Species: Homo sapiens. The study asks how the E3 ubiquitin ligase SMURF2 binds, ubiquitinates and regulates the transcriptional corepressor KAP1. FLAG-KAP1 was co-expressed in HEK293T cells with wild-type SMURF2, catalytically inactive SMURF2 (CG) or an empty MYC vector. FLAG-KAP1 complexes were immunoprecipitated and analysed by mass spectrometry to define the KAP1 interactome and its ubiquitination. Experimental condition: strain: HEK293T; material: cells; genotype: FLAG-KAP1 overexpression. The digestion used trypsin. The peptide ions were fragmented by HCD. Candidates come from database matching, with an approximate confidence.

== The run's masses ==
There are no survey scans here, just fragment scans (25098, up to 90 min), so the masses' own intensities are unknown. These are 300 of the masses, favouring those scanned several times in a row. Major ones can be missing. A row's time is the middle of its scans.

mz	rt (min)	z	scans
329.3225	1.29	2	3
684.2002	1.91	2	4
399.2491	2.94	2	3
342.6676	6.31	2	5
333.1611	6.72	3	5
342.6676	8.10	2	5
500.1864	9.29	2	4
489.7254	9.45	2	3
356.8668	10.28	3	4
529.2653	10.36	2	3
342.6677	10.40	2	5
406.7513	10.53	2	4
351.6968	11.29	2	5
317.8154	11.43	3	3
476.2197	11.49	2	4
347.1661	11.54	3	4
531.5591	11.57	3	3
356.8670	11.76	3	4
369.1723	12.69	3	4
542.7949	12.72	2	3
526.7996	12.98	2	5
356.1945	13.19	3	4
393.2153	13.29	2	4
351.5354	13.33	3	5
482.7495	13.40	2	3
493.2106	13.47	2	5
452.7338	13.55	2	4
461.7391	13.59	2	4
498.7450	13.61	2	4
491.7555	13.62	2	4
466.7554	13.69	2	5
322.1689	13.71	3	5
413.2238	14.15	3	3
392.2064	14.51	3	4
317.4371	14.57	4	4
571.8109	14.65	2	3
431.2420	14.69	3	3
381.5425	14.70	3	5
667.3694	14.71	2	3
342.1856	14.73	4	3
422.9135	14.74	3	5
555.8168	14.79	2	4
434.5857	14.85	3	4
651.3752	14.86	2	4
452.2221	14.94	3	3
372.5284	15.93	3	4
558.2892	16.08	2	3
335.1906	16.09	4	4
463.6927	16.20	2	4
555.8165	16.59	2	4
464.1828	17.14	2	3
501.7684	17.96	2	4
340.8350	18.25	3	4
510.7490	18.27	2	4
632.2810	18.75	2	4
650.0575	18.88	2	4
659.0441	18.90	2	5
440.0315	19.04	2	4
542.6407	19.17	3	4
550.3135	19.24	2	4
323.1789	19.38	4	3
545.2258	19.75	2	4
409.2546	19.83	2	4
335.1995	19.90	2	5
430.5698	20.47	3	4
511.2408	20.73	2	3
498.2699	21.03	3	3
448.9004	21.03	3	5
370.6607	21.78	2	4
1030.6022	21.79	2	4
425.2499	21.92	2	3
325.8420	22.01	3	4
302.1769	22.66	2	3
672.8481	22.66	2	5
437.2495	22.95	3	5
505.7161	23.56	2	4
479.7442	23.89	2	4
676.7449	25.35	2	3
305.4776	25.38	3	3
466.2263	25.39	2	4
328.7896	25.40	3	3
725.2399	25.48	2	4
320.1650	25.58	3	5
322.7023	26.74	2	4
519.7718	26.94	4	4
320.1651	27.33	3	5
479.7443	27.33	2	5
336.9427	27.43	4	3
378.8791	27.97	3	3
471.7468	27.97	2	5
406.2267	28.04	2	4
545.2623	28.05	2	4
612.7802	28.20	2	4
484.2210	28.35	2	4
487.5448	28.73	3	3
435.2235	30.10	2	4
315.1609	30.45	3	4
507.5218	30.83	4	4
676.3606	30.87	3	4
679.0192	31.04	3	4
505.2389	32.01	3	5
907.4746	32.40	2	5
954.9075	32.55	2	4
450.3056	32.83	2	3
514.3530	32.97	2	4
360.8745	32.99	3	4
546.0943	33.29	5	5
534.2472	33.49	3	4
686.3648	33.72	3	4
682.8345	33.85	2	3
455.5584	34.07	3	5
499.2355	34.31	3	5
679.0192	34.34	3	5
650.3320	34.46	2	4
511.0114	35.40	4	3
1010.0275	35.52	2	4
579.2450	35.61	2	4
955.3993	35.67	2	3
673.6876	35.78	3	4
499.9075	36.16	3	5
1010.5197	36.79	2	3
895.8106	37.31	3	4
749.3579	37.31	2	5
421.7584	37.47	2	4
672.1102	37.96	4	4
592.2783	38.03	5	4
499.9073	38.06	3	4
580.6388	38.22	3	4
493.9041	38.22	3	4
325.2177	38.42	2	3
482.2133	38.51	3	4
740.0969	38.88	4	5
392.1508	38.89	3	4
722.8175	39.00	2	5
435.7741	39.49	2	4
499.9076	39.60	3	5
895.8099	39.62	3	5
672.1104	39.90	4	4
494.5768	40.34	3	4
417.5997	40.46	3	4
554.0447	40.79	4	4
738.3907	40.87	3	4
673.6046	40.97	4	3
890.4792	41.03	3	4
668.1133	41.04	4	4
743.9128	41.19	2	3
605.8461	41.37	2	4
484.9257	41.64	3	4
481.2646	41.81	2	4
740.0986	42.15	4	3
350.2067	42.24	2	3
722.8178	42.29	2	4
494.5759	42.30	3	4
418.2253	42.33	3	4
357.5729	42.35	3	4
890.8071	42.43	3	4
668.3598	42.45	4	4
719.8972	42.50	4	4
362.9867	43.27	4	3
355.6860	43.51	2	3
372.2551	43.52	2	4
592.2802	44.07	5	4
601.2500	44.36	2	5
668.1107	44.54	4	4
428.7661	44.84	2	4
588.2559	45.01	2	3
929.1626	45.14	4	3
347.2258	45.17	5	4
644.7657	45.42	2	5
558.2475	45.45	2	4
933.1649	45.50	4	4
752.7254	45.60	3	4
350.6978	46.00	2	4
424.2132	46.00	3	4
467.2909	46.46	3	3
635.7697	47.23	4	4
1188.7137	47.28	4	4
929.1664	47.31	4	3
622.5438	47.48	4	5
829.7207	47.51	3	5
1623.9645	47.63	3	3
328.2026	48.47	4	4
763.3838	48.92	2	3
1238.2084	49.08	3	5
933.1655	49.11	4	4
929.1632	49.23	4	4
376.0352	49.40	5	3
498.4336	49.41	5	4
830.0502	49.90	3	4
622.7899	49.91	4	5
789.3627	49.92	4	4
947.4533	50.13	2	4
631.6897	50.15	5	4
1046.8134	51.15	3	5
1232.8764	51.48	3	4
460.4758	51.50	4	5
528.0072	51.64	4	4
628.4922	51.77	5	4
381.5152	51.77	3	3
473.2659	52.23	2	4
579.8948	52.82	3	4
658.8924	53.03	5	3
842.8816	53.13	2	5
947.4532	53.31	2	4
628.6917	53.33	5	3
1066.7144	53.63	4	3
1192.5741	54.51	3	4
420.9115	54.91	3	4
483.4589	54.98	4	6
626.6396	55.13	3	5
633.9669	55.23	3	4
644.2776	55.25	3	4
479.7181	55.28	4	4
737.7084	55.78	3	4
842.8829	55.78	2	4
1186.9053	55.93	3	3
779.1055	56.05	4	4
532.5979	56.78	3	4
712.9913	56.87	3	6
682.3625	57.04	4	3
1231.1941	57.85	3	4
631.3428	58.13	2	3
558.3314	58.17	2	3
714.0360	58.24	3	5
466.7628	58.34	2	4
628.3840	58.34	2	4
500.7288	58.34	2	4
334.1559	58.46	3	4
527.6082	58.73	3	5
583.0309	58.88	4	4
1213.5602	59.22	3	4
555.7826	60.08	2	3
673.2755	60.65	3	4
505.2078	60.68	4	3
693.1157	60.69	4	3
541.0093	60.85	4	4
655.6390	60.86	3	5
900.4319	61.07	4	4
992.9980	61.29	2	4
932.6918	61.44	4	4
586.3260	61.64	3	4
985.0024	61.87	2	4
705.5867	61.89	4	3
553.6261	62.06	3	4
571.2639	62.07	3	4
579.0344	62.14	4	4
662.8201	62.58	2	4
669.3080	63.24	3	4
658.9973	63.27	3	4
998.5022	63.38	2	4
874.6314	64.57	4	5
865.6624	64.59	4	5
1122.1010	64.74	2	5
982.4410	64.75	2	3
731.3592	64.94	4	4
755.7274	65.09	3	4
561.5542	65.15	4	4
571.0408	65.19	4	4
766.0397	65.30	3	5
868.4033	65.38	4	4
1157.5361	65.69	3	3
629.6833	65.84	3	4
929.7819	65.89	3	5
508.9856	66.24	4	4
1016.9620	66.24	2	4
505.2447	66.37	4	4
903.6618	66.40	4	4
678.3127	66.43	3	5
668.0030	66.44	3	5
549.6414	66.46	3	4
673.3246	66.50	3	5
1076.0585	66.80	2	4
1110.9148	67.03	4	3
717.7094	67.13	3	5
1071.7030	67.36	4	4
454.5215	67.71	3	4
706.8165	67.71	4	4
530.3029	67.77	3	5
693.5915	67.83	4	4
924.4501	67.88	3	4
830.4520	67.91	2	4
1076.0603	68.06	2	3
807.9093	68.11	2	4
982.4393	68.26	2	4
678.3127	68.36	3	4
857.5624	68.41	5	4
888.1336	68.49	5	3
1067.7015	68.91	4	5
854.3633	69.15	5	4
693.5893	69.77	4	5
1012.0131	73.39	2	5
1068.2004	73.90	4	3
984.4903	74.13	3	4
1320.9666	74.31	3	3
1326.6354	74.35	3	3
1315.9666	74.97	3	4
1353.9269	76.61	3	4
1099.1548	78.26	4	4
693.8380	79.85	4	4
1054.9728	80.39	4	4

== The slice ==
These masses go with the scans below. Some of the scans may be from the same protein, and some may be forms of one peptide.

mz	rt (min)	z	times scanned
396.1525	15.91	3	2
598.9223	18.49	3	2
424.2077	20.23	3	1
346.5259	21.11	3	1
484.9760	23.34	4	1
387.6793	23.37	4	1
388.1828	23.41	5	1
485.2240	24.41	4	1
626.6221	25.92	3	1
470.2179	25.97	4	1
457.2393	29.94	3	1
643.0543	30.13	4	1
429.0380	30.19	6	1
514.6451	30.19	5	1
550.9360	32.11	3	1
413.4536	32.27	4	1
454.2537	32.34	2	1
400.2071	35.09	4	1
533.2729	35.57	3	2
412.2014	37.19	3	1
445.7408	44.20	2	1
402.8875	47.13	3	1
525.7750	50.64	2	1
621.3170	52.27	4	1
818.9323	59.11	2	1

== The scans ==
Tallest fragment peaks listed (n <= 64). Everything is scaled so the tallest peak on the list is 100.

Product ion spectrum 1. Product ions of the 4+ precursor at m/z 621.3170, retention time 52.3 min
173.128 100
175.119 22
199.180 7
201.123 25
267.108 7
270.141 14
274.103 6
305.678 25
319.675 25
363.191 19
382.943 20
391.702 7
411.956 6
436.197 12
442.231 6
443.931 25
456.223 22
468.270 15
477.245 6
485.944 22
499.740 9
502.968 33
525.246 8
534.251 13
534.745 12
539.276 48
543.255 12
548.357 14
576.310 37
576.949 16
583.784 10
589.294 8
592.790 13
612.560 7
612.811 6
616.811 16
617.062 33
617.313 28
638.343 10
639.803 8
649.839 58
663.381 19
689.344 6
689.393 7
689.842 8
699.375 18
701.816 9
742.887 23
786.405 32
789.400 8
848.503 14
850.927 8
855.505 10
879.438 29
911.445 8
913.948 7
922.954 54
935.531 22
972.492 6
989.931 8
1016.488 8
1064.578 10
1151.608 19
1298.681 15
Candidate: C(cam)KLHVSGESSVFSESGKDFLLR (0.99)
Source protein: Zinc finger protein 552 (ZNF552, Q9H707)
Fragment ions: 175.119: y1, 270.141: b4^2+, 274.103: internal-SGE, 319.675: b5^2+, 363.191: b6^2+, 391.702: b7^2+, 456.223: b8^2+, 468.270: y8^2+, 499.740: b9^2+, 534.251: b10-H2O^2+, 534.745: b10-NH3^2+, 539.276: b4, 543.255: b10^2+, 548.357: y4, 576.310: y10^2+, 583.784: b11-H2O^2+, 592.790: b11^2+, 616.811: prec-H2O^4+, 617.062: prec-NH3^4+, 617.313: prec-NH3^4+ M+1, 638.343: b5, 649.839: y11^2+, 663.381: y5, 699.375: y12^2+, 742.887: y13^2+, 786.405: y14^2+, 848.503: y7, 850.927: y15^2+, 879.438: y16^2+, 911.445: b8, 913.948: y17-H2O^2+, 922.954: y17^2+, 935.531: y8, 972.492: y18^2+, 1064.578: y9, 1151.608: y10, 1298.681: y11

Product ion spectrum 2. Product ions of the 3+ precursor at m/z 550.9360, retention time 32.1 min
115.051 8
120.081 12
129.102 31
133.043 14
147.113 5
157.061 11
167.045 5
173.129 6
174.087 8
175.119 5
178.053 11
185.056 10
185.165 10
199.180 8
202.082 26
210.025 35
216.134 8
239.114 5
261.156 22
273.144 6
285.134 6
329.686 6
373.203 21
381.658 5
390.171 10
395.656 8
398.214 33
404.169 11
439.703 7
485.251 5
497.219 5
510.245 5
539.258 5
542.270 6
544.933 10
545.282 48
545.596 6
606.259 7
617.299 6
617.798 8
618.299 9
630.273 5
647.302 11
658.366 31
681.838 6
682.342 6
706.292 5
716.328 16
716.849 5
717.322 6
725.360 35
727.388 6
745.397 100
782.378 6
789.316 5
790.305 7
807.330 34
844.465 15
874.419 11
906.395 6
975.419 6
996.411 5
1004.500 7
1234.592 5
Candidate: SNSKTEC(cam)VSLFHGGK (0.99)
Source protein: Zinc finger protein 552 (ZNF552, Q9H707)
Fragment ions: 115.051: internal-GG, 120.081: imm F, 129.102: y1-H2O, 133.043: imm C(cam), 147.113: y1, 174.087: a2, 185.056: b2-NH3, 202.082: b2, 216.134: internal-SK, 261.156: y3, 273.144: y5^2+, 285.134: internal-FH, 329.686: y6^2+, 373.203: y7^2+, 395.656: b7-NH3^2+, 398.214: y4, 404.169: b7^2+, 485.251: internal-SLFH, 497.219: b9^2+, 544.933: prec-H2O^3+, 545.282: y5, 617.798: y11^2+, 618.299: y11^2+ M+1, 630.273: b6-NH3, 647.302: b6, 658.366: y6, 681.838: y12^2+, 682.342: y12^2+ M+1, 716.849: y13-NH3^2+, 725.360: y13^2+, 727.388: y7-H2O, 745.397: y7, 782.378: y14^2+, 789.316: b7-H2O, 790.305: b7-NH3, 807.330: b7, 844.465: y8, 906.395: b8, 975.419: b9-H2O, 1004.500: y9, 1234.592: y11

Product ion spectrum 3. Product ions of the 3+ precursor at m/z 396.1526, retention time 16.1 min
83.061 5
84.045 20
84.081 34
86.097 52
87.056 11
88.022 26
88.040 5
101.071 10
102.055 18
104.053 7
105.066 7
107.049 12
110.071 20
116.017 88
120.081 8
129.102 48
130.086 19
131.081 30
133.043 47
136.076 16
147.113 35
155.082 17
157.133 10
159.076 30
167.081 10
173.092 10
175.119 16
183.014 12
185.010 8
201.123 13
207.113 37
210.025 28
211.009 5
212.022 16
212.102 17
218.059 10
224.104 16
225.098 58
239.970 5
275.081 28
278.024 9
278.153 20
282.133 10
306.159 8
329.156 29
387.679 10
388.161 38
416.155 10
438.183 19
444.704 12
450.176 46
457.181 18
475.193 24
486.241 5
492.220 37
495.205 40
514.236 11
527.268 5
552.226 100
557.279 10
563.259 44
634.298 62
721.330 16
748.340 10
Candidate: SHYSC(cam)GGC(cam)MK (0.99)
Source protein: Zinc finger protein 552 (ZNF552, Q9H707)
Fragment ions: 84.081: imm K-NH3, 104.053: imm M, 110.071: imm H, 129.102: y1-H2O, 130.086: y1-NH3, 133.043: imm C(cam), 136.076: imm Y, 147.113: y1, 225.098: b2, 275.081: internal-C(cam)GG, 278.153: y2, 388.161: b3, 438.183: y3, 457.181: b4-H2O, 475.193: b4, 495.205: y4, 552.226: y5

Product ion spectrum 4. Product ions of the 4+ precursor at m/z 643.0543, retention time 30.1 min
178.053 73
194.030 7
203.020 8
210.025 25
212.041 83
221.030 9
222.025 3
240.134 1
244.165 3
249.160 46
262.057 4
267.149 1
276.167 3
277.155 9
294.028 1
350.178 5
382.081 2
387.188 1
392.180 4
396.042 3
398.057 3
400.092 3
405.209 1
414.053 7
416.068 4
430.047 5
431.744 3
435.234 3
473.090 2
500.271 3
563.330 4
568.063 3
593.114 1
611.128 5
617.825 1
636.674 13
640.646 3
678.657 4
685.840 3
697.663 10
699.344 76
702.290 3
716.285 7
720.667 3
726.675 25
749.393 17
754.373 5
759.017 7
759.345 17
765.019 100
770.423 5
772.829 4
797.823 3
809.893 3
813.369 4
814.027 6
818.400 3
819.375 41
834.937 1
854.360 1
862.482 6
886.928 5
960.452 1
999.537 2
Candidate: LYDSGNFHQHQNEHIGEKPYR (0.99)
Source protein: Zinc finger protein 552 (ZNF552, Q9H707) (or a close relative)
Fragment ions: 249.160: a2, 277.155: b2, 392.180: b3, 431.744: y7^2+, 435.234: y3, 500.271: y8^2+, 563.330: y4, 640.646: y15^3+, 678.657: y16^3+, 685.840: y11^2+, 697.663: y17^3+, 726.675: y18^3+, 749.393: y6, 754.373: y12^2+, 765.019: y19^3+, 809.893: y13-NH3^2+, 818.400: y13^2+, 819.375: y20^3+, 854.360: b14^2+, 862.482: y7, 886.928: y14^2+, 960.452: y15^2+, 999.537: y8

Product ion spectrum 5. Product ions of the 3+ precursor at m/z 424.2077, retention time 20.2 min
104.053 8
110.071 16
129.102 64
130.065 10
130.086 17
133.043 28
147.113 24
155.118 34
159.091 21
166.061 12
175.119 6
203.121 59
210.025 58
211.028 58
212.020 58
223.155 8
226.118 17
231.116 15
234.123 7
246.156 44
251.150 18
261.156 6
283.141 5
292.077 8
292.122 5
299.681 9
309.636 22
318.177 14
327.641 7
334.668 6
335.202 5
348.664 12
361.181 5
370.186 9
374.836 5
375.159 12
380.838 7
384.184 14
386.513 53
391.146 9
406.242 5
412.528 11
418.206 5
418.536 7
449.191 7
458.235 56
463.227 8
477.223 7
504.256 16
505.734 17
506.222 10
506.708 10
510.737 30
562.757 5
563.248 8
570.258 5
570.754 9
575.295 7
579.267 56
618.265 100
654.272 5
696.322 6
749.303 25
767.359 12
Candidate: LHRC(cam)EAWGNK (0.99)
Source protein: Zinc finger protein 552 (ZNF552, Q9H707) (or a close relative)
Fragment ions: 110.071: imm H, 129.102: y1-H2O, 130.086: y1-NH3, 133.043: imm C(cam), 147.113: y1, 159.091: imm W, 223.155: a2, 251.150: b2, 261.156: y2, 318.177: y3, 348.664: b5^2+, 384.184: b6^2+, 386.513: y9^3+, 418.206: prec-H2O^3+, 418.536: prec-NH3^3+, 477.223: b7^2+, 504.256: y4, 505.734: b8^2+, 510.737: y8^2+, 562.757: b9^2+, 570.258: y9-H2O^2+, 570.754: y9-NH3^2+, 575.295: y5, 579.267: y9^2+, 696.322: b5, 767.359: b6

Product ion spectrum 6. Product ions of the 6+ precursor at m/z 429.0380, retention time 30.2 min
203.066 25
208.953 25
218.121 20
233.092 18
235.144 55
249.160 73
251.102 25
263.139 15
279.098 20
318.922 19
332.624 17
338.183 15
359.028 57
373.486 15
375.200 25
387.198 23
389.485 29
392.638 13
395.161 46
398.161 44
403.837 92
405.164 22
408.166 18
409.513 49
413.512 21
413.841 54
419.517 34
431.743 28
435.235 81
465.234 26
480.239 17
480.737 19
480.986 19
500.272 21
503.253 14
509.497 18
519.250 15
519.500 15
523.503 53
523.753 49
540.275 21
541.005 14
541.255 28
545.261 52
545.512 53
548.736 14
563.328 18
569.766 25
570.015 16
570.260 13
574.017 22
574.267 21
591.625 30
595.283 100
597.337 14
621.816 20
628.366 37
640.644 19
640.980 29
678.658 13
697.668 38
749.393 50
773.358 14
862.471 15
The same neutral mass as scan 4, at another charge and at about the same time. Recurring here: that scan's y4, y6, y7, y7^2+, y8^2+, y15^3+, y16^3+ and y17^3+.
Candidate: LYDSGNFHQHQNEHIGEKPYR (0.99)
Source protein: Zinc finger protein 552 (ZNF552, Q9H707) (or a close relative)
Fragment ions: 218.121: y3^2+, 249.160: a2, 338.183: y2, 375.200: y6^2+, 431.743: y7^2+, 435.235: y3, 500.272: y8^2+, 503.253: y12^3+, 563.328: y4, 591.625: y14^3+, 621.816: y10^2+, 640.644: y15^3+, 640.980: y15^3+ M+1, 678.658: y16^3+, 697.668: y17^3+, 749.393: y6, 862.471: y7

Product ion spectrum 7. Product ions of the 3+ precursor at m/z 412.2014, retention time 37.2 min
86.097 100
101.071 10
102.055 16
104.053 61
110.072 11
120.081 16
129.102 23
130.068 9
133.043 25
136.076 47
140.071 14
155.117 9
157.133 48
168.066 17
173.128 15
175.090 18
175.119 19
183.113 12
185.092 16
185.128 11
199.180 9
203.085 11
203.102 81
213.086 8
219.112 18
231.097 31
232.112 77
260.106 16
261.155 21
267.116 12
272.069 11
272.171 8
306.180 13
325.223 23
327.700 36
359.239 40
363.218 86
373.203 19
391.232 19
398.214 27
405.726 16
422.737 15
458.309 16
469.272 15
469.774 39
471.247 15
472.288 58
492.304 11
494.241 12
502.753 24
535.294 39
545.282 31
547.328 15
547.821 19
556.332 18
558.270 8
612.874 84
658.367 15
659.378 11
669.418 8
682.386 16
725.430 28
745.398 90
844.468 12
Compared with scan 2, the neutral mass is about 416.20 Da lighter. Recurring here: scan 2's y3, y4, y5, y6, y7, y7^2+ and y8. Shifted by that mass: scan 2's b6 to 231.097 (b2 here).
Candidate: TEC(cam)VSLFHGGK (0.99)
Source protein: Zinc finger protein 552 (ZNF552, Q9H707)
Fragment ions: 86.097: imm L/I, 102.055: imm E, 110.072: imm H, 120.081: imm F, 129.102: y1-H2O, 133.043: imm C(cam), 203.102: a2, 213.086: b2-H2O, 231.097: b2, 261.155: y3, 373.203: y7^2+, 398.214: y4, 422.737: y8^2+, 494.241: y9-NH3^2+, 502.753: y9^2+, 545.282: y5, 558.270: y10-H2O^2+, 658.367: y6, 745.398: y7, 844.468: y8

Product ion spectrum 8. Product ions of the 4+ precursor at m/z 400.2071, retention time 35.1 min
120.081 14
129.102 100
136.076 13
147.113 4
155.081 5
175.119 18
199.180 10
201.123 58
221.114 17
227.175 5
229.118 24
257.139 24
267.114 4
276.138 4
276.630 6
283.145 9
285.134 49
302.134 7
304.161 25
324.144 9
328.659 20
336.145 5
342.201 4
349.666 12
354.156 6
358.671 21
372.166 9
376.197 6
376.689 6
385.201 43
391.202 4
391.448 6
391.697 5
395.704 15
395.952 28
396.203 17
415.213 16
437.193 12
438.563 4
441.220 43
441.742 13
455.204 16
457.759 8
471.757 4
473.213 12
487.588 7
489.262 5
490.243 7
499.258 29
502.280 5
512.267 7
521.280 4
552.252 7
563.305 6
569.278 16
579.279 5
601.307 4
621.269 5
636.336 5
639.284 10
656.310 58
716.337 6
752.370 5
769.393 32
Candidate: HFSTKDILSQHER (0.99)
Source protein: Zinc finger protein 552 (ZNF552, Q9H707)
Fragment ions: 120.081: imm F, 175.119: y1, 199.180: internal-IL-CO, 201.123: internal-LS, 221.114: y3^2+, 227.175: internal-IL, 229.118: internal-DI, 257.139: y6^3+, 276.138: y4-H2O^2+, 276.630: y4-NH3^2+, 285.134: b2, 304.161: y2, 328.659: y5^2+, 342.201: internal-DIL, 349.666: b6-H2O^2+, 354.156: b3-H2O, 358.671: b6^2+, 372.166: b3, 376.197: y6-H2O^2+, 376.689: y6-NH3^2+, 385.201: y6^2+, 395.704: prec-H2O^4+, 395.952: prec-NH3^4+, 396.203: prec-NH3^4+ M+1, 415.213: b7^2+, 438.563: y11^3+, 441.220: y3, 441.742: y7^2+, 455.204: b4-H2O, 471.757: b8^2+, 473.213: b4, 487.588: y12^3+, 499.258: y8^2+, 552.252: y4-NH3, 563.305: y9^2+, 569.278: y4, 601.307: b5, 639.284: y5-NH3, 656.310: y5, 716.337: b6, 752.370: y6-NH3, 769.393: y6

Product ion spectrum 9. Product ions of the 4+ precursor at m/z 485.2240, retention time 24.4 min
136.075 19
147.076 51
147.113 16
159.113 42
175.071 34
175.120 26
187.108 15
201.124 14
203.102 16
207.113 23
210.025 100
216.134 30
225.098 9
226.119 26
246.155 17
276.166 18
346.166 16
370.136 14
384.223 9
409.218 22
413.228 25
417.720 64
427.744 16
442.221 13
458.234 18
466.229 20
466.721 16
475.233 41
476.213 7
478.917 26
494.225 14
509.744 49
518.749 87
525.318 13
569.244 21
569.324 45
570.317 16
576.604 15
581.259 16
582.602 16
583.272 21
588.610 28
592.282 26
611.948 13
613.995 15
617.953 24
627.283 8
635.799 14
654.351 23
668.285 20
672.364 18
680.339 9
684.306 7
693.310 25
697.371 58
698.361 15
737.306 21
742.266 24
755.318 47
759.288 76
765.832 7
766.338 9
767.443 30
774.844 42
Candidate: SSSKYDSFSN(deam)HQGVHTR (0.95)
Source protein: Zinc finger protein 552 (ZNF552, Q9H707)
Fragment ions: 136.075: imm Y, 147.076: a2, 175.071: b2, 175.120: y1, 207.113: y3^2+, 216.134: internal-SK, 276.166: y2, 346.166: y9^3+, 413.228: y3, 417.720: y7^2+, 466.229: y8-H2O^2+, 466.721: y8-NH3^2+, 475.233: y8^2+, 494.225: internal-SKYD, 509.744: y9-H2O^2+, 518.749: y9^2+, 569.324: y5, 583.272: y10-H2O^2+, 588.610: y15^3+, 592.282: y10^2+, 627.283: y11-NH3^2+, 635.799: y11^2+, 668.285: b6, 680.339: y6-NH3, 684.306: y12-H2O^2+, 693.310: y12^2+, 697.371: y6, 737.306: b7-H2O, 755.318: b7, 765.832: y13-H2O^2+, 766.338: y13-NH3^2+, 774.844: y13^2+

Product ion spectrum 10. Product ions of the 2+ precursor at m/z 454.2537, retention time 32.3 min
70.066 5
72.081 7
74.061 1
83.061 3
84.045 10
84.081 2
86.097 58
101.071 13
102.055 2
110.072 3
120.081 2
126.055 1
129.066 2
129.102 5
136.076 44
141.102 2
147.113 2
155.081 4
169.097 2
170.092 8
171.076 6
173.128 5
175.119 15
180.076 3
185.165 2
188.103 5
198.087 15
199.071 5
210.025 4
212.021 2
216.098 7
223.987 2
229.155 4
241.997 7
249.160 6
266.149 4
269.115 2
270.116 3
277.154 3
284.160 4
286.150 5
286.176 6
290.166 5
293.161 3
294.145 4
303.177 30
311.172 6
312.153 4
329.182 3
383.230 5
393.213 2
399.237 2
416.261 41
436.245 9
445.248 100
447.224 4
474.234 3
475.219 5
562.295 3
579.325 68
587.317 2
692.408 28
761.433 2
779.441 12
Candidate: QSIYIQR (0.99)
Source protein: Zinc finger protein 552 (ZNF552, Q9H707) (or a close relative)
Fragment ions: 84.045: imm Q-NH3, 86.097: imm L/I, 101.071: a1, 136.076: imm Y, 175.119: y1, 188.103: a2, 198.087: b2-H2O, 199.071: b2-NH3, 216.098: b2, 249.160: internal-IY-CO, 277.154: internal-IY, 286.150: y2-NH3, 290.166: y4^2+, 303.177: y2, 311.172: b3-H2O, 312.153: b3-NH3, 329.182: b3, 399.237: y3-NH3, 416.261: y3, 445.248: prec-H2O^2+, 474.234: b4-H2O, 475.219: b4-NH3, 562.295: y4-NH3, 579.325: y4, 587.317: b5-H2O, 692.408: y5, 761.433: y6-H2O, 779.441: y6

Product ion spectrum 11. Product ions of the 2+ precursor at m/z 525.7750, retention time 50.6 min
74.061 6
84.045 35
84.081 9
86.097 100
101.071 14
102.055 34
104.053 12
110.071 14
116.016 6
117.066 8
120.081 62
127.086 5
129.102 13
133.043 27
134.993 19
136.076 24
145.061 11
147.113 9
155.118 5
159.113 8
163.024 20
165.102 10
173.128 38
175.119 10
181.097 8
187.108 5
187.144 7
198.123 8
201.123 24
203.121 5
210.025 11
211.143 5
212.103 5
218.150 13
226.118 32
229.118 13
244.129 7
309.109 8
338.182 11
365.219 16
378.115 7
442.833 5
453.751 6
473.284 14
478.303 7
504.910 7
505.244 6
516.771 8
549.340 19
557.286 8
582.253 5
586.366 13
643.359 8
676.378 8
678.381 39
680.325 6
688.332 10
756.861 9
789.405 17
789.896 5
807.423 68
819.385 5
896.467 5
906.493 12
Candidate: GSVEEALFAK (0.99)
Source protein: Zinc finger protein 552 (ZNF552, Q9H707) (or a close relative)
Fragment ions: 84.045: imm E-H2O, 84.081: imm K-NH3, 86.097: imm L/I, 102.055: imm E, 117.066: a2, 120.081: imm F, 129.102: y1-H2O, 145.061: b2, 147.113: y1, 159.113: internal-SV-CO, 187.108: internal-SV, 201.123: y2-NH3, 218.150: y2, 226.118: b3-H2O, 229.118: internal-VE, 244.129: b3, 365.219: y3, 453.751: y8^2+, 478.303: y4, 516.771: prec-H2O^2+, 549.340: y5, 678.381: y6, 807.423: y7, 906.493: y8

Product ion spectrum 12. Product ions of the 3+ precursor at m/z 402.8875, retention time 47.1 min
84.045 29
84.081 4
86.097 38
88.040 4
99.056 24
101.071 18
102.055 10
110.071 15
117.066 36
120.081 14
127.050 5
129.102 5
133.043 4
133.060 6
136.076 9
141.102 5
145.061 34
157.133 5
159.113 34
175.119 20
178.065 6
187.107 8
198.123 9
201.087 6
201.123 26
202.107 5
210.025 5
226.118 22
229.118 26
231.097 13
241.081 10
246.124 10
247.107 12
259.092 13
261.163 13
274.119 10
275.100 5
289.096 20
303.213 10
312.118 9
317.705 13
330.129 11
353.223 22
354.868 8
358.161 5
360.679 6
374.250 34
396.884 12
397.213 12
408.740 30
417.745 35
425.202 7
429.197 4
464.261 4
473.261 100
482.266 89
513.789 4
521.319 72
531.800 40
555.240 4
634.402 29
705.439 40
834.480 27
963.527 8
Compared with scan 11, the neutral mass is about 156.11 Da heavier. Shared peaks include scan 11's b2. Shifted by that mass: that scan's y1 to 303.213 (y2 here), y2 to 374.250 (y3 here), y3 to 521.319 (y4 here), y4 to 634.402 (y5 here), y5 to 705.439 (y6 here).
Candidate: GSVEEALFAKR (0.99)
Source protein: Zinc finger protein 552 (ZNF552, Q9H707) (or a close relative)
Fragment ions: 84.045: imm E-H2O, 84.081: imm K-NH3, 86.097: imm L/I, 102.055: imm E, 117.066: a2, 120.081: imm F, 127.050: b2-H2O, 145.061: b2, 159.113: internal-SV-CO, 175.119: y1, 187.107: internal-SV, 201.087: internal-EA, 201.123: internal-VE-CO, 226.118: b3-H2O, 229.118: internal-VE, 231.097: internal-EE-CO, 241.081: internal-EE-H2O, 259.092: internal-EE, 261.163: y4^2+, 303.213: y2, 312.118: internal-EEA-H2O, 317.705: y5^2+, 330.129: internal-EEA, 353.223: y6^2+, 354.868: y9^3+, 358.161: internal-VEE, 374.250: y3, 396.884: prec-H2O^3+, 397.213: prec-NH3^3+, 408.740: y7-H2O^2+, 417.745: y7^2+, 429.197: internal-VEEA, 473.261: y8-H2O^2+, 482.266: y8^2+, 521.319: y4, 531.800: y9^2+, 555.240: b6-H2O, 634.402: y5, 705.439: y6, 834.480: y7, 963.527: y8

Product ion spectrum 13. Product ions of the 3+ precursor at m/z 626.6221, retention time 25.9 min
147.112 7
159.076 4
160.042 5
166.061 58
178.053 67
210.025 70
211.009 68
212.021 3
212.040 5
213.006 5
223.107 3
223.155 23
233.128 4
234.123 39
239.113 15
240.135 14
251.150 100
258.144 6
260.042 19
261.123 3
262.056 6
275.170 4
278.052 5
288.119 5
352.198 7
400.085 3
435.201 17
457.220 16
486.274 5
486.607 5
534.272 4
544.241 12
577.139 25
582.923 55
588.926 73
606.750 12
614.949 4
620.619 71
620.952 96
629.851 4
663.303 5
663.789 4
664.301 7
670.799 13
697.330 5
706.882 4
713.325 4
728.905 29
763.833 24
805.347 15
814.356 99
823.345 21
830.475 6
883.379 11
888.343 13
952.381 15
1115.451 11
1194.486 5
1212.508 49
Candidate: IHTGEKPYEC(cam)EVC(cam)QK (0.99)
Source protein: Zinc finger protein 552 (ZNF552, Q9H707)
Fragment ions: 147.112: y1, 159.076: internal-TG, 223.155: a2, 233.128: internal-PY-CO, 239.113: internal-HT, 251.150: b2, 258.144: y2-NH3, 261.123: internal-PY, 275.170: y2, 288.119: internal-TGE, 352.198: b3, 435.201: y3, 534.272: y4, 588.926: y14^3+, 606.750: y9^2+, 620.619: prec-H2O^3+, 620.952: prec-NH3^3+, 663.303: y5, 663.789: b11-H2O^2+, 670.799: y10^2+, 713.325: b12-H2O^2+, 763.833: y12^2+, 814.356: y13^2+, 823.345: y6, 952.381: y7, 1115.451: y8, 1194.486: y9-H2O, 1212.508: y9

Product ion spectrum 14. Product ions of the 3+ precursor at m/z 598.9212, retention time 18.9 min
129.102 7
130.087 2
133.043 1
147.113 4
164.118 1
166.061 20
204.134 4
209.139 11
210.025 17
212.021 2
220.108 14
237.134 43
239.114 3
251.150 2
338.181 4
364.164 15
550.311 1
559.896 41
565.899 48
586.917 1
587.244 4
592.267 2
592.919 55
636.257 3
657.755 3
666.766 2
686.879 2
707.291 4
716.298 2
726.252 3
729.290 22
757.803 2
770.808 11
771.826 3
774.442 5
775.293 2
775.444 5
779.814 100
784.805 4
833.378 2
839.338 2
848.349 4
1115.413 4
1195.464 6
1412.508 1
Candidate: VHTGERPYEC(cam)SDC(cam)GK (0.99)
Source protein: Zinc finger protein 552 (ZNF552, Q9H707) (or a close relative)
Fragment ions: 129.102: y1-H2O, 130.087: y1-NH3, 133.043: imm C(cam), 147.113: y1, 204.134: y2, 209.139: a2, 237.134: b2, 239.114: internal-HT, 338.181: b3, 364.164: y3, 565.899: y14^3+, 592.919: prec-H2O^3+, 636.257: y10^2+, 707.291: b12-H2O^2+, 716.298: b12^2+, 726.252: y6, 729.290: y12^2+, 770.808: y13-H2O^2+, 779.814: y13^2+, 839.338: y14-H2O^2+, 848.349: y14^2+, 1115.413: y9

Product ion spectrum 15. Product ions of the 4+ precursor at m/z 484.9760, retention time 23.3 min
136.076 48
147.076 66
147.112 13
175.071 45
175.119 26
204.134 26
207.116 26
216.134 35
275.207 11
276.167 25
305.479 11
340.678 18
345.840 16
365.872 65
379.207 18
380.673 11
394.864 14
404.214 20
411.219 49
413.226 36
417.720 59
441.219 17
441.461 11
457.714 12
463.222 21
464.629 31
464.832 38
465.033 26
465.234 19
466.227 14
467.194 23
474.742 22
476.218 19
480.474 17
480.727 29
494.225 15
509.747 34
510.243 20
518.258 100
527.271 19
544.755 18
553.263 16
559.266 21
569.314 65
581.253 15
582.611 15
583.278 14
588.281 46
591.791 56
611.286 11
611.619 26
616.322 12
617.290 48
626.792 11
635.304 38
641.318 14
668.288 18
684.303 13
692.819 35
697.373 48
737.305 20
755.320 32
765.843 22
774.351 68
Compared with scan 9, this peptide measures about 0.99 Da lighter. The peaks in common include that scan's b7, y1, y2, y3, y3^2+, y5, y6 and y7^2+. Moved by the same mass, divided by the ion's charge: that scan's y8^2+ to 474.742, y9^2+ to 518.258, y9^3+ to 345.840, y10^2+ to 591.791, y11^2+ to 635.304.
Candidate: SSSKYDSFSNHQGVHTR (0.99)
Source protein: Zinc finger protein 552 (ZNF552, Q9H707)
Fragment ions: 136.076: imm Y, 147.076: a2, 175.071: b2, 175.119: y1, 207.116: y3^2+, 216.134: internal-SK, 276.167: y2, 340.678: y6-NH3^2+, 345.840: y9^3+, 394.864: y10^3+, 413.226: y3, 417.720: y7^2+, 441.461: y15^4+, 463.222: y16^4+, 466.227: y8-NH3^2+, 474.742: y8^2+, 480.474: prec-H2O^4+, 480.727: prec-H2O^4+ M+1, 494.225: internal-SKYD, 509.747: y9-NH3^2+, 518.258: y9^2+, 553.263: b5, 559.266: y14^3+, 569.314: y5, 583.278: y10-NH3^2+, 588.281: y15^3+, 591.791: y10^2+, 617.290: y16^3+, 626.792: y11-NH3^2+, 635.304: y11^2+, 668.288: b6, 684.303: y12-NH3^2+, 692.819: y12^2+, 697.373: y6, 737.305: b7-H2O, 755.320: b7, 765.843: y13-NH3^2+, 774.351: y13^2+

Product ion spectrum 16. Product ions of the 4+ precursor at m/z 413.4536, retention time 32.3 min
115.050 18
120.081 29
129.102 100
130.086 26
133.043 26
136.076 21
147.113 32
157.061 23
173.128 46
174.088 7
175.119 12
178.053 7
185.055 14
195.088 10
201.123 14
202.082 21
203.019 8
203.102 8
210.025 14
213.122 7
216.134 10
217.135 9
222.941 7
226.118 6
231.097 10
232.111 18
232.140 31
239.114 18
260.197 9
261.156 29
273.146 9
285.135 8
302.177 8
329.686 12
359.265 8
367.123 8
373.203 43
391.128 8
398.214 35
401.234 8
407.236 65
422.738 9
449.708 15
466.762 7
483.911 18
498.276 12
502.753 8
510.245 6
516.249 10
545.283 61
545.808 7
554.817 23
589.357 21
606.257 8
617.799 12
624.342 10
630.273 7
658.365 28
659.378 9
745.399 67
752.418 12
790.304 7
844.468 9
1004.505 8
Same neutral mass as scan 2, in a different charge state and at about the same time. Shared peaks include that scan's y5^2+, y6, y6^2+, y7, y7^2+, y8, y9 and y11^2+.
Candidate: SNSKTEC(cam)VSLFHGGK (0.99)
Source protein: Zinc finger protein 552 (ZNF552, Q9H707)
Fragment ions: 115.050: internal-GG, 120.081: imm F, 129.102: y1-H2O, 130.086: y1-NH3, 133.043: imm C(cam), 147.113: y1, 173.128: internal-SL-CO, 174.088: a2, 185.055: b2-NH3, 195.088: internal-HG, 201.123: internal-SL, 202.082: b2, 203.102: internal-TE-CO, 216.134: internal-SK, 231.097: internal-TE, 261.156: y3, 273.146: y5^2+, 285.135: internal-FH, 329.686: y6^2+, 373.203: y7^2+, 391.128: internal-TEC(cam), 398.214: y4, 422.738: y8^2+, 483.911: y13^3+, 502.753: y9^2+, 545.283: y5, 617.799: y11^2+, 630.273: b6-NH3, 658.365: y6, 745.399: y7, 790.304: b7-NH3, 844.468: y8, 1004.505: y9

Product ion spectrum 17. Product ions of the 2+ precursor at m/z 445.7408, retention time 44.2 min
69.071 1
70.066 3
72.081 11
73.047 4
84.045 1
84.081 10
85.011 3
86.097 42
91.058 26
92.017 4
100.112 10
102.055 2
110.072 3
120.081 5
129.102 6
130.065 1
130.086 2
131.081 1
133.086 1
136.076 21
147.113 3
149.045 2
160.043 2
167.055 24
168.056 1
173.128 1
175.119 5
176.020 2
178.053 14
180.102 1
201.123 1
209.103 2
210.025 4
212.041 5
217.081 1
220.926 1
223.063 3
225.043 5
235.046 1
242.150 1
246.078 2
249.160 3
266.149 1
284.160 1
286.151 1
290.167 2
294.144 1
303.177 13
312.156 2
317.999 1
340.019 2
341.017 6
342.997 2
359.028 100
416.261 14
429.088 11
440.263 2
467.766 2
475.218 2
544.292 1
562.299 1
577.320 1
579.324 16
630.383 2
Relative to scan 10, this peptide measures about 17.03 Da lighter. Shared peaks include that scan's y1, y2, y3, y4 and y4^2+. Moved by the same mass: scan 10's b3 to 312.156.
Candidate: (pyro)-QSIYIQR (0.98)
Source protein: Zinc finger protein 552 (ZNF552, Q9H707) (or a close relative)
Fragment ions: 84.045: a1, 86.097: imm L/I, 136.076: imm Y, 175.119: y1, 284.160: a3, 286.151: y2-NH3, 290.167: y4^2+, 294.144: b3-H2O, 303.177: y2, 312.156: b3, 416.261: y3, 475.218: b4, 562.299: y4-NH3, 579.324: y4

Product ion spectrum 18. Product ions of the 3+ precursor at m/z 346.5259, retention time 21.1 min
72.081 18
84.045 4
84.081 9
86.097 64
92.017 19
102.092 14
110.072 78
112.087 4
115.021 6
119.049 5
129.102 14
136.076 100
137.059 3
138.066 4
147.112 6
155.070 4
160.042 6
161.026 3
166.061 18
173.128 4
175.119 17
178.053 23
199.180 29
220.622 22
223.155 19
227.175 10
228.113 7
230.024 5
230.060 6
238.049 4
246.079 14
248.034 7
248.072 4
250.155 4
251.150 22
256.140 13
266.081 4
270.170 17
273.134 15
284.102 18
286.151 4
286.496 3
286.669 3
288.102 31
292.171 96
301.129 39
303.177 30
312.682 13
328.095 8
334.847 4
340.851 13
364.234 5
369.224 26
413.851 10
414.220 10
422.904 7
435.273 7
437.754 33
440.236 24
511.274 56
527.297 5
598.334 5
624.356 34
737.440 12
Candidate: YHLIAHQR (0.99)
Source protein: Zinc finger protein 552 (ZNF552, Q9H707)
Fragment ions: 84.045: imm Q-NH3, 86.097: imm L/I, 110.072: imm H, 112.087: imm R-NH3, 136.076: imm Y, 175.119: y1, 199.180: internal-LI-CO, 220.622: y3^2+, 223.155: internal-HL-CO, 227.175: internal-LI, 251.150: internal-HL, 256.140: y4^2+, 273.134: a2, 286.151: y2-NH3, 292.171: y7^3+, 301.129: b2, 303.177: y2, 312.682: y5^2+, 340.851: prec-NH3^3+, 364.234: internal-HLI, 369.224: y6^2+, 435.273: internal-HLIA, 437.754: y7^2+, 440.236: y3, 511.274: y4, 527.297: b4, 598.334: b5, 624.356: y5, 737.440: y6

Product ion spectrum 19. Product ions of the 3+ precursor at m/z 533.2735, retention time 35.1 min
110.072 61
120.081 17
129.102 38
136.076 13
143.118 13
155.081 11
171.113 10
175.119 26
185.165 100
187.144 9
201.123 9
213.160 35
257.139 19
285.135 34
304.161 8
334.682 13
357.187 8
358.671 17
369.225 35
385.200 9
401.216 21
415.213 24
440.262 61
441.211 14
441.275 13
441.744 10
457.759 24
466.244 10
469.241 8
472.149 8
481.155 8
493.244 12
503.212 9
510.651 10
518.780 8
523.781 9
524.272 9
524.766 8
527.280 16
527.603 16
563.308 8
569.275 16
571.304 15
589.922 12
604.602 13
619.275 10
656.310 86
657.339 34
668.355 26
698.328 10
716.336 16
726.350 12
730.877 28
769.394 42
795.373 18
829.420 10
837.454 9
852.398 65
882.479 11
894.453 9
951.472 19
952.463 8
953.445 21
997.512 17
The same neutral mass as scan 8, at another charge and at about the same time. Recurring here: that scan's y1, y2, y4, y5, y6, y6^2+, y7^2+ and y9^2+.
Candidate: HFSTKDILSQHER (0.99)
Source protein: Zinc finger protein 552 (ZNF552, Q9H707)
Fragment ions: 110.072: imm H, 120.081: imm F, 175.119: y1, 201.123: internal-LS, 257.139: a2, 285.135: b2, 304.161: y2, 358.671: b6^2+, 385.200: y6^2+, 415.213: b7^2+, 441.744: y7^2+, 466.244: internal-LSQH, 527.603: prec-NH3^3+, 563.308: y9^2+, 569.275: y4, 656.310: y5, 657.339: y11^2+, 698.328: b6-H2O, 716.336: b6, 730.877: y12^2+, 769.394: y6, 829.420: b7, 882.479: y7, 997.512: y8

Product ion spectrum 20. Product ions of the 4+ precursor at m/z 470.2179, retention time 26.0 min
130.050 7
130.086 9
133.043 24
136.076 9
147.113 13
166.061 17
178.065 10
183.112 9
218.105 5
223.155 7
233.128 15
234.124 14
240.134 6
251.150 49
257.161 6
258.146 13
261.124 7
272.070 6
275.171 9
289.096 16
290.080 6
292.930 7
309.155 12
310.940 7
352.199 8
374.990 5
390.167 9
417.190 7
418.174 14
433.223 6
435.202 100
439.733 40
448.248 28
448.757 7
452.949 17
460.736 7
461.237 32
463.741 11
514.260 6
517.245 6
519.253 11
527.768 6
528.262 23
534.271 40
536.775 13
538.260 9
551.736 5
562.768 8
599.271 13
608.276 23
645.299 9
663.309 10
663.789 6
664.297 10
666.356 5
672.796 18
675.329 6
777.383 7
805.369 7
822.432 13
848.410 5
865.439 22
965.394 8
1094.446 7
Same neutral mass as scan 13, at another charge and at about the same time. Shared peaks include that scan's b2, b3, y1, y2, y3, y4 and y5.
Candidate: IHTGEKPYEC(cam)EVC(cam)QK (0.99)
Source protein: Zinc finger protein 552 (ZNF552, Q9H707)
Fragment ions: 130.086: y1-NH3, 133.043: imm C(cam), 136.076: imm Y, 147.113: y1, 218.105: y3^2+, 223.155: a2, 233.128: internal-PY-CO, 251.150: b2, 257.161: y2-H2O, 258.146: y2-NH3, 261.124: internal-PY, 272.070: internal-EC(cam)-H2O, 275.171: y2, 289.096: internal-C(cam)Q, 290.080: internal-EC(cam), 352.199: b3, 390.167: internal-PYE, 417.190: y3-H2O, 418.174: y3-NH3, 435.202: y3, 463.741: b8^2+, 517.245: y4-NH3, 519.253: b9-H2O^2+, 528.262: b9^2+, 534.271: y4, 538.260: b5, 599.271: b10-H2O^2+, 608.276: b10^2+, 645.299: y5-H2O, 663.309: y5, 663.789: b11-H2O^2+, 664.297: b11-H2O^2+ M+1, 666.356: b6, 672.796: b11^2+

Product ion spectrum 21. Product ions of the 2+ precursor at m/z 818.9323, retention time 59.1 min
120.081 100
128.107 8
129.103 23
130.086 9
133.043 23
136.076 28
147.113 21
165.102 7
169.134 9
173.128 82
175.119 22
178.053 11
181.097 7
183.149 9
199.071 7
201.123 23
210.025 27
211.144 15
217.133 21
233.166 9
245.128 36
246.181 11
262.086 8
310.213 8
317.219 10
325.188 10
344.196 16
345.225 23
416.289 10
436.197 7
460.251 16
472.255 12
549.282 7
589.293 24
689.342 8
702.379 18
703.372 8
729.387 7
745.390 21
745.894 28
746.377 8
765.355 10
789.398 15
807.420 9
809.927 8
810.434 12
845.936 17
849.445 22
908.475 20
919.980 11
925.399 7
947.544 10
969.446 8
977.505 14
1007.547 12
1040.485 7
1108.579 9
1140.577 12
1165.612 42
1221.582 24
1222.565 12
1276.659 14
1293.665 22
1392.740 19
Candidate: FPVQGTVTFEDVAVK (0.99)
Source protein: Zinc finger protein 552 (ZNF552, Q9H707)
Fragment ions: 120.081: imm F, 129.103: y1-H2O, 130.086: y1-NH3, 147.113: y1, 173.128: internal-TV-CO, 201.123: internal-TV, 217.133: a2, 245.128: b2, 246.181: y2, 317.219: y3, 325.188: internal-PVQ, 344.196: b3, 416.289: y4, 472.255: b4, 729.387: b7, 745.390: y14^2+, 745.894: y14^2+ M+1, 807.420: y7, 809.927: prec-H2O^2+, 810.434: prec-NH3^2+, 908.475: y8, 977.505: b9, 1007.547: y9, 1108.579: y10, 1165.612: y11, 1221.582: b11, 1276.659: y12-NH3, 1293.665: y12, 1392.740: y13

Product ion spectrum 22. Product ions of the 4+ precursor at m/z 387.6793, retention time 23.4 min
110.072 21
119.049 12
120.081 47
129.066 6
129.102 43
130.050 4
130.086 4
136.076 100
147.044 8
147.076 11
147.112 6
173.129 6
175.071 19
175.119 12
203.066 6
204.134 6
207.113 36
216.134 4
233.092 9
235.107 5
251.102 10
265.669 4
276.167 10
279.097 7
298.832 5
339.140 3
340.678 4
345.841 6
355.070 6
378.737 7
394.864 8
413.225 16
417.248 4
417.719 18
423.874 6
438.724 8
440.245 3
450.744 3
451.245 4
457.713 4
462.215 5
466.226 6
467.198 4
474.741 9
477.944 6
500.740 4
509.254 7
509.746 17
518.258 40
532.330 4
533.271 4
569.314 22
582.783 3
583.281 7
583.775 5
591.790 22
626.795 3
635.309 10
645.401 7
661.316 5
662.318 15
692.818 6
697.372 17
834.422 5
Compared with scan 15, this peptide measures about 389.19 Da lighter. The peaks in common include that scan's y7^2+, y8^2+, y9^2+, y9^3+, y10^2+, y10^3+, y11^2+ and y12^2+. Moved by the same mass: that scan's b6 to 279.097 (b2 here).
Candidate: YDSFSNHQGVHTR (0.99)
Source protein: Zinc finger protein 552 (ZNF552, Q9H707)
Fragment ions: 110.072: imm H, 120.081: imm F, 136.076: imm Y, 175.071: internal-DS-CO, 175.119: y1, 203.066: internal-DS, 207.113: y3^2+, 235.107: internal-SF, 251.102: a2, 276.167: y2, 279.097: b2, 339.140: internal-SNH, 340.678: y6-NH3^2+, 345.841: y9^3+, 394.864: y10^3+, 413.225: y3, 417.719: y7^2+, 423.874: y11^3+, 462.215: y12^3+, 466.226: y8-NH3^2+, 467.198: internal-SNHQ, 474.741: y8^2+, 509.254: y9-H2O^2+, 509.746: y9-NH3^2+, 518.258: y9^2+, 569.314: y5, 582.783: y10-H2O^2+, 583.281: y10-NH3^2+, 591.790: y10^2+, 626.795: y11-NH3^2+, 635.309: y11^2+, 692.818: y12^2+, 697.372: y6

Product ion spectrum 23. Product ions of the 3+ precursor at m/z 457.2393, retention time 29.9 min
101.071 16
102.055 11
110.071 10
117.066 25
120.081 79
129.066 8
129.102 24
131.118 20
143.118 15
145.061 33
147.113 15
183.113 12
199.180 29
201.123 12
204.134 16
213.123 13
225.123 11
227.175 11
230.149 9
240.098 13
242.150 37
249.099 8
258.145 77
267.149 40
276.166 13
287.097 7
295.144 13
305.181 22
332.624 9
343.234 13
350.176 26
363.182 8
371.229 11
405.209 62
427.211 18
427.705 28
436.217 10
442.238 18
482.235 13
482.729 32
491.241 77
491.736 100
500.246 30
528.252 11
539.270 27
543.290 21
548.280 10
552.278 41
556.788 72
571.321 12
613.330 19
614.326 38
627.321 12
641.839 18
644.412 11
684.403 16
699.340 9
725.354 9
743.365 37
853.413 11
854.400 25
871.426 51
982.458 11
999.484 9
Candidate: SGLLQQEATHTGK (0.99)
Source protein: Zinc finger protein 552 (ZNF552, Q9H707)
Fragment ions: 101.071: imm Q, 102.055: imm E, 110.071: imm H, 117.066: a2, 129.102: y1-H2O, 145.061: b2, 147.113: y1, 199.180: internal-LL-CO, 204.134: y2, 227.175: internal-LL, 230.149: a3, 242.150: internal-LQ, 258.145: b3, 305.181: y3, 343.234: a4, 363.182: y7-H2O^2+, 371.229: b4, 427.211: y8-H2O^2+, 427.705: y8-NH3^2+, 436.217: y8^2+, 442.238: y4, 491.241: y9-H2O^2+, 491.736: y9-NH3^2+, 500.246: y9^2+, 543.290: y5, 548.280: y10-NH3^2+, 556.788: y10^2+, 613.330: y11^2+, 614.326: y6, 641.839: y12^2+, 725.354: y7-H2O, 743.365: y7, 853.413: y8-H2O, 854.400: y8-NH3, 871.426: y8, 982.458: y9-NH3, 999.484: y9

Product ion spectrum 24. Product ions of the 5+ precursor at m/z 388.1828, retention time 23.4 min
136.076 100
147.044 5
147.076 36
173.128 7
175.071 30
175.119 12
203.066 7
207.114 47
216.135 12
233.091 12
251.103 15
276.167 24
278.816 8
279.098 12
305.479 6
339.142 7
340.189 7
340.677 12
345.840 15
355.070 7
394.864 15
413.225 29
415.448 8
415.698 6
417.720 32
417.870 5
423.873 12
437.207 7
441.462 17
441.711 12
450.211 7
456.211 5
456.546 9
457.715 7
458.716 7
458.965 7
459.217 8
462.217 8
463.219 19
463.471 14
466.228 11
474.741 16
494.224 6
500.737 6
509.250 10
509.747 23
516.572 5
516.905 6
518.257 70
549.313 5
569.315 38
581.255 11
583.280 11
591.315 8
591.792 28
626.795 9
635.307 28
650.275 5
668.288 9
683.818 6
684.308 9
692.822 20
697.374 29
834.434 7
Same neutral mass as scan 15, in a different charge state and at about the same time. The peaks in common include that scan's y7^2+, y8^2+, y9^2+, y9^3+, y10^2+, y10^3+, y11^2+ and y12^2+.
Candidate: SSSKYDSFSNHQGVHTR (0.99)
Source protein: Zinc finger protein 552 (ZNF552, Q9H707)
Fragment ions: 136.076: imm Y, 147.076: a2, 175.071: b2, 175.119: y1, 203.066: internal-DS, 207.114: y3^2+, 216.135: internal-SK, 251.103: internal-YD-CO, 276.167: y2, 278.816: y7^3+, 279.098: internal-YD, 339.142: internal-SNH, 340.189: y6-H2O^2+, 340.677: y6-NH3^2+, 345.840: y9^3+, 394.864: y10^3+, 413.225: y3, 417.720: y7^2+, 423.873: y11^3+, 462.217: y12^3+, 466.228: y8-NH3^2+, 474.741: y8^2+, 494.224: internal-SKYD, 509.250: y9-H2O^2+, 509.747: y9-NH3^2+, 516.572: y13^3+, 516.905: y13^3+ M+1, 518.257: y9^2+, 569.315: y5, 583.280: y10-NH3^2+, 591.792: y10^2+, 626.795: y11-NH3^2+, 635.307: y11^2+, 650.275: b6-H2O, 668.288: b6, 683.818: y12-H2O^2+, 684.308: y12-NH3^2+, 692.822: y12^2+, 697.374: y6, 834.434: y7

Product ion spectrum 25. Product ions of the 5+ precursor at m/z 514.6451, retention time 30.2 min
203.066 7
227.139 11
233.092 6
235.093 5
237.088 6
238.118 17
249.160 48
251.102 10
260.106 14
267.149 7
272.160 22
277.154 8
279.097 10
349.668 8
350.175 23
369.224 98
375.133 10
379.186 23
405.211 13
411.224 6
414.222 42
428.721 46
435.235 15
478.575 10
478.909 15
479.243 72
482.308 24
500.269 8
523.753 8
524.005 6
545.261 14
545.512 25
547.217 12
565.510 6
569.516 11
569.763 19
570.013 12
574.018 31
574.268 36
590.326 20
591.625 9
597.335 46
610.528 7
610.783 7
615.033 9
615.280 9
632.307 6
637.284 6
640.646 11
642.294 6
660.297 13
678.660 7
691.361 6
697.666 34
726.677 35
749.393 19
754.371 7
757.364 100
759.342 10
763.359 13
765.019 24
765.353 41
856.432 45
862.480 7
The same neutral mass as scan 4, at another charge and at about the same time. The peaks in common include that scan's y7, y8^2+, y12^2+, y15^3+, y16^3+, y17^3+, y18^3+ and y19^3+.
Candidate: LYDSGNFHQHQNEHIGEKPYR (0.99)
Source protein: Zinc finger protein 552 (ZNF552, Q9H707) (or a close relative)
Fragment ions: 249.160: a2, 277.154: b2, 435.235: y3, 500.269: y8^2+, 591.625: y14^3+, 640.646: y15^3+, 678.660: y16^3+, 697.666: y17^3+, 726.677: y18^3+, 749.393: y6, 754.371: y12^2+, 765.019: y19^3+, 765.353: y19^3+ M+1, 862.480: y7
Another precursor seems to contribute: TAVC(cam)DIPPR [z=2] - 272.160: b3, 369.224: y3, 482.308: y4, 547.217: b5, 597.335: y5, 660.297: b6, 757.364: y6, 856.432: y7

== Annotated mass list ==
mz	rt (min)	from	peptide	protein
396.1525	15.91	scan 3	SHYSC(cam)GGC(cam)MK	ZNF552
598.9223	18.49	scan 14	VHTGERPYEC(cam)SDC(cam)GK	ZNF552 (or a close relative)
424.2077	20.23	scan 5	LHRC(cam)EAWGNK	ZNF552 (or a close relative)
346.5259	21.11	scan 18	YHLIAHQR	ZNF552
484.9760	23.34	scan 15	SSSKYDSFSNHQGVHTR	ZNF552
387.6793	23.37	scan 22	YDSFSNHQGVHTR	ZNF552
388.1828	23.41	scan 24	SSSKYDSFSNHQGVHTR	ZNF552
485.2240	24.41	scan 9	SSSKYDSFSN(deam)HQGVHTR	ZNF552
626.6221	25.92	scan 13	IHTGEKPYEC(cam)EVC(cam)QK	ZNF552
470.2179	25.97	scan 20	IHTGEKPYEC(cam)EVC(cam)QK	ZNF552
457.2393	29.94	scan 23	SGLLQQEATHTGK	ZNF552
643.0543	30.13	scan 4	LYDSGNFHQHQNEHIGEKPYR	ZNF552 (or a close relative)
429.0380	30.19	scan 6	LYDSGNFHQHQNEHIGEKPYR	ZNF552 (or a close relative)
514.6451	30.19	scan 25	LYDSGNFHQHQNEHIGEKPYR	ZNF552 (or a close relative)
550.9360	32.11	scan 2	SNSKTEC(cam)VSLFHGGK	ZNF552
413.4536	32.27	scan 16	SNSKTEC(cam)VSLFHGGK	ZNF552
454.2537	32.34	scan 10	QSIYIQR	ZNF552 (or a close relative)
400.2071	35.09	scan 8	HFSTKDILSQHER	ZNF552
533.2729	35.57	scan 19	HFSTKDILSQHER	ZNF552
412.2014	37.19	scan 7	TEC(cam)VSLFHGGK	ZNF552
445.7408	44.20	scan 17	(pyro)-QSIYIQR	ZNF552 (or a close relative)
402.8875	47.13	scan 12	GSVEEALFAKR	ZNF552 (or a close relative)
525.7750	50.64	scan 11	GSVEEALFAK	ZNF552 (or a close relative)
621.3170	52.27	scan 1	C(cam)KLHVSGESSVFSESGKDFLLR	ZNF552
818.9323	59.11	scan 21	FPVQGTVTFEDVAVK	ZNF552

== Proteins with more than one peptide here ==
- Scans 1, 2, 3, 4, 5, 6, 7, 8, 9, 10, 11, 12, 13, 14, 15, 16, 17, 18, 19, 20, 21, 22, 23, 24 and 25: 17 peptides of Zinc finger protein 552 (ZNF552, Q9H707). These scans cover residues 8-22, 68-74, 118-232, 248-264, 289-303 and 309-331 of its 407 residues. 6 of the peptides could also come from a close relative.